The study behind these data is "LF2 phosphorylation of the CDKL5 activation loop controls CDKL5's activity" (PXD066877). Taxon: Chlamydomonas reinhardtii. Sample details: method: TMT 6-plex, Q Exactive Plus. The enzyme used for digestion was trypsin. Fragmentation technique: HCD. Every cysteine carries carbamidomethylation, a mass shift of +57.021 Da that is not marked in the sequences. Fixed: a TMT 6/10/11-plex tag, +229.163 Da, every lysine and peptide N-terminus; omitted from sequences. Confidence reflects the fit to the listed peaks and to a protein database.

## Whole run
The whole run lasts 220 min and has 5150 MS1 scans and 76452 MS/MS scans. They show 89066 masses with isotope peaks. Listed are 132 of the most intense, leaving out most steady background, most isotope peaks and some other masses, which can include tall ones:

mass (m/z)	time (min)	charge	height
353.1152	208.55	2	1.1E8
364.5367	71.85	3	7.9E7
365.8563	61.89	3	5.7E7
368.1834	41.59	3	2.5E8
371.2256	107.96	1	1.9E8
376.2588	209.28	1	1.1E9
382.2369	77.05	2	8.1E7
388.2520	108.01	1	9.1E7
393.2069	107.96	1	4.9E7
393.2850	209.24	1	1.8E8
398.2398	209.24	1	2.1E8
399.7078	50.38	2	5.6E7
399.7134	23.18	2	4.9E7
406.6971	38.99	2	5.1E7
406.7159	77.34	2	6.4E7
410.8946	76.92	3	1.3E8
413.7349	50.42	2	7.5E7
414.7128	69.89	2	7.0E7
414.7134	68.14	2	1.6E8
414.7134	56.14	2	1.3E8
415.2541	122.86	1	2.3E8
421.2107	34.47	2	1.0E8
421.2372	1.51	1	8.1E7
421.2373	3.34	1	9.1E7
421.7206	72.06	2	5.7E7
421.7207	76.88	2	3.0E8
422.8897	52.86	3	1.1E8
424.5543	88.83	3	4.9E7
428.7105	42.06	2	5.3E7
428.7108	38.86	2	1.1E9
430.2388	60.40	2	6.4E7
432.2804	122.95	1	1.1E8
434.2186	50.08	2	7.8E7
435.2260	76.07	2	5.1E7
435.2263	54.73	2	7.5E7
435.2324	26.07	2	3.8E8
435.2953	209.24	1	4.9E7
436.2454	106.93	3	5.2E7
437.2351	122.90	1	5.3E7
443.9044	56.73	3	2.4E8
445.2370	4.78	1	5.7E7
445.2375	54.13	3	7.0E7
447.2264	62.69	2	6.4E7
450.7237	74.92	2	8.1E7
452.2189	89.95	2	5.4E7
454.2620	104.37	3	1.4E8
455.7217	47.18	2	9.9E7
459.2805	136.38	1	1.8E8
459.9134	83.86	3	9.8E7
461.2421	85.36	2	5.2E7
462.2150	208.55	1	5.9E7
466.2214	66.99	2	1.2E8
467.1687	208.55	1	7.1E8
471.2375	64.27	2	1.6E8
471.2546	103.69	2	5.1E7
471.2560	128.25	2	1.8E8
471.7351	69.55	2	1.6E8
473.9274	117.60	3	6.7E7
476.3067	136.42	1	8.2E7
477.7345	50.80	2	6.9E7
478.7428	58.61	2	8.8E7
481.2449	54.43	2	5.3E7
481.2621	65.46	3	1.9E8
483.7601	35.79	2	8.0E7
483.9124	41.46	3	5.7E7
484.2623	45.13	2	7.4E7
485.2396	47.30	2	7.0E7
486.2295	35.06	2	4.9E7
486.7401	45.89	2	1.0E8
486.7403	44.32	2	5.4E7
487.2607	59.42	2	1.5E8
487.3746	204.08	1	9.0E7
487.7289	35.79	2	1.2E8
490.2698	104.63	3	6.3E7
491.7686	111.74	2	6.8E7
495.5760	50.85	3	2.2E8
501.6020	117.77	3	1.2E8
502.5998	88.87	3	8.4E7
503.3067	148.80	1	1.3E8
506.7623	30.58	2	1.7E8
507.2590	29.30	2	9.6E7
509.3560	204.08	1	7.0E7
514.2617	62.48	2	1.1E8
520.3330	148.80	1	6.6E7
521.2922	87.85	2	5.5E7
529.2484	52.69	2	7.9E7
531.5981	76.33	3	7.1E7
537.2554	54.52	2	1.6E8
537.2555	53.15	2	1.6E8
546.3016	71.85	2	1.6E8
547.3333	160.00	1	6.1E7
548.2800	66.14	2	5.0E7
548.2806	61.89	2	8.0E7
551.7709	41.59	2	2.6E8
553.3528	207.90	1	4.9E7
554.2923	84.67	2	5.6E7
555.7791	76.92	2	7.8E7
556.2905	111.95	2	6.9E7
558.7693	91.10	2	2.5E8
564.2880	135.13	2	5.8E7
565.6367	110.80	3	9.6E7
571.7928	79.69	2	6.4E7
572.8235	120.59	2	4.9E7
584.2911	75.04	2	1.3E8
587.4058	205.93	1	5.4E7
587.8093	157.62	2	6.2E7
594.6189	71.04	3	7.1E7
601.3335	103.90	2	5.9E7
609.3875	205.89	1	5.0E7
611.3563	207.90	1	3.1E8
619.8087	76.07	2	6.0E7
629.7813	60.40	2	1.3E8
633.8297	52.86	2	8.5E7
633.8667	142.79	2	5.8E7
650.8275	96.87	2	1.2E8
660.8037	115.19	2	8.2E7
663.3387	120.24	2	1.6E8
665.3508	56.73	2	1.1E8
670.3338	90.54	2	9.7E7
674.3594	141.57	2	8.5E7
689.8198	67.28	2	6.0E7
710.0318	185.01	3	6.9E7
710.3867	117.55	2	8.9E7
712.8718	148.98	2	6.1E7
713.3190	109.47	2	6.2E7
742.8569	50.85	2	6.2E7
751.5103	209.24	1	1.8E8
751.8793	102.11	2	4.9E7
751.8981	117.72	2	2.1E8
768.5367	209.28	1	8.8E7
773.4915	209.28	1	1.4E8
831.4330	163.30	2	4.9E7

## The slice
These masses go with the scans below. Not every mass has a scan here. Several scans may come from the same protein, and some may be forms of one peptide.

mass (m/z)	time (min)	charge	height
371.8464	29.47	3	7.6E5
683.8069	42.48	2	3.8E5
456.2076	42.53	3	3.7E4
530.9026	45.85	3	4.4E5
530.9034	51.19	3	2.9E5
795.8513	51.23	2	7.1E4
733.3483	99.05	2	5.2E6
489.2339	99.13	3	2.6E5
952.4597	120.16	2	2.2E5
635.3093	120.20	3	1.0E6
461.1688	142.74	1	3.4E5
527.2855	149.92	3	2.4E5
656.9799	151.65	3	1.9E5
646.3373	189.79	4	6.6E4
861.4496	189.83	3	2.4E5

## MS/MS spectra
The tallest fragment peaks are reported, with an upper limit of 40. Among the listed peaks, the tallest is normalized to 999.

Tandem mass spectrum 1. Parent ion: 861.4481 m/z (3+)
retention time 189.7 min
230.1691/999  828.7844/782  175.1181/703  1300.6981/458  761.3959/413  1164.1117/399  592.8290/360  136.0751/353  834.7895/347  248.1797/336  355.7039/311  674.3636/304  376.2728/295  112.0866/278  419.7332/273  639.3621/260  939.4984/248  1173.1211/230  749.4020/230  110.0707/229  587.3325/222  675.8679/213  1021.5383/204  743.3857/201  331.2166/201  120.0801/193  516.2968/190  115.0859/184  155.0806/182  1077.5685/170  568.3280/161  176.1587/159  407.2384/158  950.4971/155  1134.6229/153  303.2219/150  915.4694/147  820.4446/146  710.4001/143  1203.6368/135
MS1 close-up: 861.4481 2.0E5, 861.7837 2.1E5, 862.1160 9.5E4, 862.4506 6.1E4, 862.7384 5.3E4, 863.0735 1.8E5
Call: TGGAASSPGLRPS(ph)LAGAGTGVYGLR
Assignment confidence: 0.99
Runners-up: none found
Annotated peaks: 175.1181 y1 | 950.4971 y10 | 1021.5383 y11 | 1134.6229 y12 | 331.2166 b1 | 516.2968 b4 | 587.3325 b5 | 674.3636 b6 | 761.3959 b7 | 915.4694 b9 | 592.8290 b11++ | 1203.6368 y13-H3PO4 | 1300.6981 y14-H3PO4 | 1077.5685 y24-H3PO4++ | 743.3857 b7-H2O | 675.8679 b13-H3PO4++ | 939.4984 b20-H3PO4++ | 303.2219 a1 | 828.7844 precursor-H3PO4+++ | 155.0806 int PG | 112.0866 imm. R-NH3 | 136.0751 imm. Y | 230.1691 whole tag

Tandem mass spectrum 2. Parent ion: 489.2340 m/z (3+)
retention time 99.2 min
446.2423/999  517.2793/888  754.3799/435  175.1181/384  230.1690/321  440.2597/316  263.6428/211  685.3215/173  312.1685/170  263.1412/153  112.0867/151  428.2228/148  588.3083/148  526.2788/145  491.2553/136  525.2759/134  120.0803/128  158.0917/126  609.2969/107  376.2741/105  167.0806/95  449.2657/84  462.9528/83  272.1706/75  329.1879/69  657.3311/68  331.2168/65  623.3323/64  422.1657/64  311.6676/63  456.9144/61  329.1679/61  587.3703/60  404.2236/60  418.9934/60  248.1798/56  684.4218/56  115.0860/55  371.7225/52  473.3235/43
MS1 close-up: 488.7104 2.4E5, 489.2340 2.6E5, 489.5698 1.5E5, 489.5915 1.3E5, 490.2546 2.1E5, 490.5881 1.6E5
Call: TDAPPS(ph)PSSAAR
Assignment confidence: 0.99
Runners-up: none found
Annotated peaks: 175.1181 y1 | 404.2236 y4 | 491.2553 y5 | 588.3083 y6 | 331.2168 b1 | 446.2423 b2 | 517.2793 b3 | 158.0917 y1-NH3 | 657.3311 y7-H3PO4 | 329.1679 y7-H3PO4++ | 754.3799 y8-H3PO4 | 112.0867 imm. R-NH3 | 230.1690 whole tag

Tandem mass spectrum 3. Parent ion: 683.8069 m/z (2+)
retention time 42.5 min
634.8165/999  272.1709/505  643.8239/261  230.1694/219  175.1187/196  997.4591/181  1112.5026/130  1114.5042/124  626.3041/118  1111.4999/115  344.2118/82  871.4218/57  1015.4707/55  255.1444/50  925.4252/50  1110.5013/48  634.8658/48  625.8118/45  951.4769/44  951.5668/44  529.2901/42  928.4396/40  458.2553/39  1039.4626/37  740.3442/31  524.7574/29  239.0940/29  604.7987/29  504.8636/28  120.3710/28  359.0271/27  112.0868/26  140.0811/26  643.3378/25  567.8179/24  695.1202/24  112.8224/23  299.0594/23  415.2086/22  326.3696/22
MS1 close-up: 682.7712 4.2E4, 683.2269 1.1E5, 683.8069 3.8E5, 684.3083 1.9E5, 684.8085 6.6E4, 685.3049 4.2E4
Call: NGGAGGGGGGGS(ph)PR
Assignment confidence: 0.99
Runners-up: none found
Annotated peaks: 175.1187 y1 | 272.1709 y2 | 344.2118 b1 | 458.2553 b3 | 529.2901 b4 | 643.3378 b6 | 871.4218 b10 | 928.4396 b11 | 255.1444 y2-NH3 | 925.4252 y13-H3PO4 | 626.3041 b6-NH3 | 740.3442 b8-NH3 | 997.4591 b12-H3PO4 | 634.8165 precursor-H3PO4++ | 112.0868 imm. R-NH3 | 230.1694 whole tag

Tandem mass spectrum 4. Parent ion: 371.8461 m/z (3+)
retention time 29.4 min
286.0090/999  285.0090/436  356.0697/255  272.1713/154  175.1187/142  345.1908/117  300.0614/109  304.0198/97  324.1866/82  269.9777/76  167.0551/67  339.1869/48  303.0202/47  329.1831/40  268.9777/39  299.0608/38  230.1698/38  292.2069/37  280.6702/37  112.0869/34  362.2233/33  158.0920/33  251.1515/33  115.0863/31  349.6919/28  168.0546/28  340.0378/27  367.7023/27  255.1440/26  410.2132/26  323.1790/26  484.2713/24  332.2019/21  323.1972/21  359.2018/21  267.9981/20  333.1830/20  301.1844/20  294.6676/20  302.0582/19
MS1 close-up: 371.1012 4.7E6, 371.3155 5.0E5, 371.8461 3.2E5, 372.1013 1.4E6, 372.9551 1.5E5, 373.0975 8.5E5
Call: DRSS(ph)SPR
Assignment confidence: 0.50
Runners-up: DRS(ph)SSPR (0.10)
Too few site-determining ions to place the modification firmly.
Annotated peaks (top candidate): 175.1187 y1 | 272.1713 y2 | 359.2018 y3 | 345.1908 b1 | 251.1515 b2++ | 294.6676 b3++ | 158.0920 y1-NH3 | 255.1440 y2-NH3 | 484.2713 b2-NH3 | 329.1831 b4-H3PO4++ | 339.1869 precursor-H3PO4+++ | 112.0869 imm. R-NH3 | 230.1698 whole tag

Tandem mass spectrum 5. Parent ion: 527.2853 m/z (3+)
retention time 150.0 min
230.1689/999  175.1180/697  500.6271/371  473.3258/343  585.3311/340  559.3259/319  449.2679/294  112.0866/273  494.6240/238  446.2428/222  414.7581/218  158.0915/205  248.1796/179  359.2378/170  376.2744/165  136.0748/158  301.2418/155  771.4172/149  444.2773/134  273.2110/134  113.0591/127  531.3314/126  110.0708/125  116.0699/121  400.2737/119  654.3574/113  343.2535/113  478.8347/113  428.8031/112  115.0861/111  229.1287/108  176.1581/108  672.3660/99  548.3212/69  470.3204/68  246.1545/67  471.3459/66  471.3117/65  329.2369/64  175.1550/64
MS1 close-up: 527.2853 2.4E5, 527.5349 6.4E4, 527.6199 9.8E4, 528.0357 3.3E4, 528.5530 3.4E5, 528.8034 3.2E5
Call: ESLIRS(ph)PELAR
Assignment confidence: 0.99
Runners-up: none found
Annotated peaks: 175.1180 y1 | 246.1545 y2 | 359.2378 y3 | 585.3311 y5 | 446.2428 b2 | 559.3259 b3 | 414.7581 b5++ | 158.0915 y1-NH3 | 229.1287 y2-NH3 | 654.3574 y6-H3PO4 | 449.2679 b6-H3PO4++ | 531.3314 a3 | 494.6240 precursor-H3PO4+++ | 112.0866 imm. R-NH3 | 230.1689 whole tag

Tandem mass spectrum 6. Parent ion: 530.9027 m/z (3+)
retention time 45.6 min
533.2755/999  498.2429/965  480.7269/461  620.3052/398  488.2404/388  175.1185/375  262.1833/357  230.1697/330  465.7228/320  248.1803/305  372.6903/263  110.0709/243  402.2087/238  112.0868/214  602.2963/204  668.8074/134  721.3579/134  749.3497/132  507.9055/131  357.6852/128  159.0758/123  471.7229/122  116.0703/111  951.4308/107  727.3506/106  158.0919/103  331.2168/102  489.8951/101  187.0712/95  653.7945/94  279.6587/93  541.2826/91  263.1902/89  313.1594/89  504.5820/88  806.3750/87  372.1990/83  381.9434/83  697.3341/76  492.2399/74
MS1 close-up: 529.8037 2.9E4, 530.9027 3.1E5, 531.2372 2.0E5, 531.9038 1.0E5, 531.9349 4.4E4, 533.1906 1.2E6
Call: TSDSEGERASS(ph)R
Assignment confidence: 0.80
Runners-up: TSDSEGERAS(ph)SR (0.20)
Too few site-determining ions to place the modification firmly.
Annotated peaks (top candidate): 175.1185 y1 | 331.2168 b1 | 533.2755 b3 | 620.3052 b4 | 749.3497 b5 | 806.3750 b6 | 158.0919 y1-NH3 | 402.2087 y4-H3PO4 | 279.6587 y5-H3PO4++ | 372.6903 y7-H3PO4++ | 480.7269 y9-H3PO4++ | 602.2963 b4-H2O | 721.3579 a5 | 498.2429 precursor-H3PO4+++ | 159.0758 int AS | 187.0712 int EG | 112.0868 imm. R-NH3 | 230.1697 whole tag

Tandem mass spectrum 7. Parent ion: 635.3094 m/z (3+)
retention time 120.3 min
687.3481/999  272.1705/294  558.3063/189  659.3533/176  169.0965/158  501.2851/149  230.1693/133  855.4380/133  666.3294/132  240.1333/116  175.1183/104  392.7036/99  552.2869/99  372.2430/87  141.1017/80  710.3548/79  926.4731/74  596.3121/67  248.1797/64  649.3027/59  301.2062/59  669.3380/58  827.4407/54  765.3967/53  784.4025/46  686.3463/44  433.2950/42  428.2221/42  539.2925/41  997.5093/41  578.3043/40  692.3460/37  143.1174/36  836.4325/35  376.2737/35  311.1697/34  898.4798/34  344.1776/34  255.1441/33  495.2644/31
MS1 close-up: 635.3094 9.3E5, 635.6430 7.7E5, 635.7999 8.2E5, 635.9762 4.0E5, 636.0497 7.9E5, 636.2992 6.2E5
Call: AAEGEPAAAVNGPTS(ph)PR
Assignment confidence: 0.90
Runners-up: AAEGEPAAAVNGPT(ph)SPR (0.05)
Too few site-determining ions to place the modification firmly.
Annotated peaks (top candidate): 175.1183 y1 | 272.1705 y2 | 301.2062 b1 | 372.2430 b2 | 501.2851 b3 | 558.3063 b4 | 687.3481 b5 | 784.4025 b6 | 855.4380 b7 | 926.4731 b8 | 997.5093 b9 | 255.1441 y2-NH3 | 539.2925 y5-H3PO4 | 596.3121 y6-H3PO4 | 710.3548 y7-H3PO4 | 669.3380 b5-H2O | 659.3533 a5 | 827.4407 a7 | 898.4798 a8 | 141.1017 int PA-CO | 169.0965 int PA | 240.1333 int PAA | 311.1697 int PAAA | 230.1693 whole tag

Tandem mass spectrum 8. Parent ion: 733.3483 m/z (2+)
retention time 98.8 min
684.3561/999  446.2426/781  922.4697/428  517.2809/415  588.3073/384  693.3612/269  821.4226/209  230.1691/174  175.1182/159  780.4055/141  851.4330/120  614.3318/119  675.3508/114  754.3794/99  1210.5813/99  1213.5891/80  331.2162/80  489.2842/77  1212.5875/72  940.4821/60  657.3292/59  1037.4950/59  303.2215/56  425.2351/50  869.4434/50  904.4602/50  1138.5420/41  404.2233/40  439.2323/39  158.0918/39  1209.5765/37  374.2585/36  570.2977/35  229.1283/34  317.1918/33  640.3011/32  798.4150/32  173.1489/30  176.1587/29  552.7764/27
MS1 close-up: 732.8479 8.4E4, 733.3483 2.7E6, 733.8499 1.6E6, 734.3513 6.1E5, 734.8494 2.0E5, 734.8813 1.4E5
The same neutral mass as scan 2, at another charge and at about the same time. The peaks in common include scan 2's b1, b2, b3, y1, y4 and y6.
Call: TDAPPS(ph)PSSAAR
Assignment confidence: 0.98
Runners-up: none found
Annotated peaks: 175.1182 y1 | 317.1918 y3 | 404.2233 y4 | 588.3073 y6 | 331.2162 b1 | 446.2426 b2 | 517.2809 b3 | 614.3318 b4 | 158.0918 y1-NH3 | 229.1283 y2-NH3 | 570.2977 y6-H2O | 657.3292 y7-H3PO4 | 754.3794 y8-H3PO4 | 851.4330 y9-H3PO4 | 922.4697 y10-H3PO4 | 1037.4950 y11-H3PO4 | 780.4055 b6-H3PO4 | 303.2215 a1 | 489.2842 a3 | 684.3561 precursor-H3PO4++ | 230.1691 whole tag

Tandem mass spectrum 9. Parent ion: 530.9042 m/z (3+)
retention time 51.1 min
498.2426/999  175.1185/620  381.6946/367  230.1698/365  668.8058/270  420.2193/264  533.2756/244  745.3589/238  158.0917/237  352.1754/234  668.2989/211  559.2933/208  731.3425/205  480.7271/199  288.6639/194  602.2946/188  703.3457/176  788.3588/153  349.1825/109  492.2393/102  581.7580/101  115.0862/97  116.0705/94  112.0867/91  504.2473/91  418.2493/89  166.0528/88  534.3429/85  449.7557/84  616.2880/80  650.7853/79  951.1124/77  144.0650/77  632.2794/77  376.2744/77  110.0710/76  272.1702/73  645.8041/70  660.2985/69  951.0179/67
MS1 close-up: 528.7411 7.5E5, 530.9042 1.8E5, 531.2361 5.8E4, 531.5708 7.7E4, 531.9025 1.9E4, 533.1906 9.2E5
Call: TSDS(ph)EGERASSR
Assignment confidence: 0.99
Runners-up: none found
Annotated peaks: 175.1185 y1 | 349.1825 y3 | 420.2193 y4 | 288.6639 y5++ | 381.6946 y7++ | 418.2493 b2 | 533.2756 b3 | 158.0917 y1-NH3 | 559.2933 y5-NH3 | 745.3589 y7-NH3 | 480.7271 y9-H3PO4++ | 581.7580 y11-H3PO4++ | 602.2946 b4-H3PO4 | 731.3425 b5-H3PO4 | 788.3588 b6-H3PO4 | 616.2880 b10-H3PO4++ | 498.2426 precursor-H3PO4+++ | 112.0867 imm. R-NH3 | 230.1698 whole tag

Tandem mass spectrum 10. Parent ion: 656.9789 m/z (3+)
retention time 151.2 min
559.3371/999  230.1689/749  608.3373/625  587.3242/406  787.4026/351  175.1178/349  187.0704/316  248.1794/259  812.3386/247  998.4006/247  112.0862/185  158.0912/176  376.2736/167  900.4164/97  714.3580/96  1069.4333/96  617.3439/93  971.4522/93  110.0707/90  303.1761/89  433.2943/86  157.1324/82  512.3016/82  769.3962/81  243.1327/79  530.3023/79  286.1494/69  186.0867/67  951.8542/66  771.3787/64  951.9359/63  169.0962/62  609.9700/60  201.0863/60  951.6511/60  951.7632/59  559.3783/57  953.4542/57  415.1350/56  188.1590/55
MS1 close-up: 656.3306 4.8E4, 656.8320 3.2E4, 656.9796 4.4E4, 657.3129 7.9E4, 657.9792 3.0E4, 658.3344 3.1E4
Call: TS(ph)AGGEGEAIEAGGAVAGR
Assignment confidence: 0.65
Runners-up: T(ph)SAGGEGEAIEAGGAVAGR (0.30)
Too few site-determining ions to place the modification firmly.
Annotated peaks (top candidate): 175.1178 y1 | 303.1761 y3 | 530.3023 y6 | 587.3242 y7 | 787.4026 y9 | 812.3386 b6 | 998.4006 b8 | 1069.4333 b9 | 158.0912 y1-NH3 | 286.1494 y3-NH3 | 769.3962 y9-H2O | 714.3580 b6-H3PO4 | 771.3787 b7-H3PO4 | 900.4164 b8-H3PO4 | 971.4522 b9-H3PO4 | 186.0867 int AGG | 112.0862 imm. R-NH3 | 230.1689 whole tag

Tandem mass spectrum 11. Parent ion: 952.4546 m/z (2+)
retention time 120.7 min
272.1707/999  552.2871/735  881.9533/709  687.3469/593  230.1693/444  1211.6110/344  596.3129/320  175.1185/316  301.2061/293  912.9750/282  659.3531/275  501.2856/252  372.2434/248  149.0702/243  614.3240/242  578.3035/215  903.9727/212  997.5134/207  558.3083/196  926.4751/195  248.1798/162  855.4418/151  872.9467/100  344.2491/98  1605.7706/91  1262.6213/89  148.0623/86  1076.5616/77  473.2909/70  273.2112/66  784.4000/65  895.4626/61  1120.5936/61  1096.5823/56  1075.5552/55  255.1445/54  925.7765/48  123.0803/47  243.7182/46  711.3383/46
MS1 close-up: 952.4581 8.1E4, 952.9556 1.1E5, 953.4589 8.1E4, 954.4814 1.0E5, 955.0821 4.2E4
The same neutral mass as scan 7, at another charge and at about the same time. The peaks in common include that scan's b4, b5, b6, b7, b8, b9, y1 and y2.
Call: AAEGEPAAAVNGPTS(ph)PR
Assignment confidence: 0.85
Runners-up: none found
Annotated peaks: 175.1185 y1 | 272.1707 y2 | 301.2061 b1 | 372.2434 b2 | 501.2856 b3 | 558.3083 b4 | 687.3469 b5 | 784.4000 b6 | 855.4418 b7 | 926.4751 b8 | 997.5134 b9 | 1096.5823 b10 | 255.1445 y2-NH3 | 596.3129 y6-H3PO4 | 273.2112 a1 | 344.2491 a2 | 473.2909 a3 | 659.3531 a5 | 230.1693 whole tag

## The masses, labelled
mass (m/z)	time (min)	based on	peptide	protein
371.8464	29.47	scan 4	DRSS(ph)SPR (only a guess)	VIT domain-containing protein (A0A2K3DQQ3), if the peptide is right
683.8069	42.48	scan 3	NGGAGGGGGGGS(ph)PR	VIT domain-containing protein (A0A2K3DQQ3)
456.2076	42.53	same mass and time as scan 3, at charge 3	NGGAGGGGGGGS(ph)PR	VIT domain-containing protein (A0A2K3DQQ3)
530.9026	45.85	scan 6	TSDSEGERASS(ph)R (site uncertain)	VIT domain-containing protein (A0A2K3DQQ3)
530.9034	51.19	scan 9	TSDS(ph)EGERASSR	VIT domain-containing protein (A0A2K3DQQ3)
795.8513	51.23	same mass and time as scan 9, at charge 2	TSDS(ph)EGERASSR	VIT domain-containing protein (A0A2K3DQQ3)
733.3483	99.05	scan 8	TDAPPS(ph)PSSAAR	VIT domain-containing protein (A0A2K3DQQ3)
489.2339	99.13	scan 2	TDAPPS(ph)PSSAAR	VIT domain-containing protein (A0A2K3DQQ3)
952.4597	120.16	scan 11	AAEGEPAAAVNGPTS(ph)PR	VIT domain-containing protein (A0A2K3DQQ3)
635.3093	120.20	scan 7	AAEGEPAAAVNGPTS(ph)PR (site uncertain)	VIT domain-containing protein (A0A2K3DQQ3)
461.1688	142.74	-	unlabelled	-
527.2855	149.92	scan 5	ESLIRS(ph)PELAR	VIT domain-containing protein (A0A2K3DQQ3)
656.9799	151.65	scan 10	TS(ph)AGGEGEAIEAGGAVAGR (site uncertain)	VIT domain-containing protein (A0A2K3DQQ3)
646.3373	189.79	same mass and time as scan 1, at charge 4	TGGAASSPGLRPS(ph)LAGAGTGVYGLR	VIT domain-containing protein (A0A2K3DQQ3)
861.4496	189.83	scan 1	TGGAASSPGLRPS(ph)LAGAGTGVYGLR	VIT domain-containing protein (A0A2K3DQQ3)

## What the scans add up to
- Scans 1, 2, 3, 5, 6, 7, 8, 9, 10 and 11: 7 peptides of VIT domain-containing protein (CHLRE_06g297800v5, A0A2K3DQQ3). These scans cover residues 31-56, 77-87, 253-269, 574-585, 1123-1141 and 1204-1228 of its 2699 residues. Scan 4 may belong here too.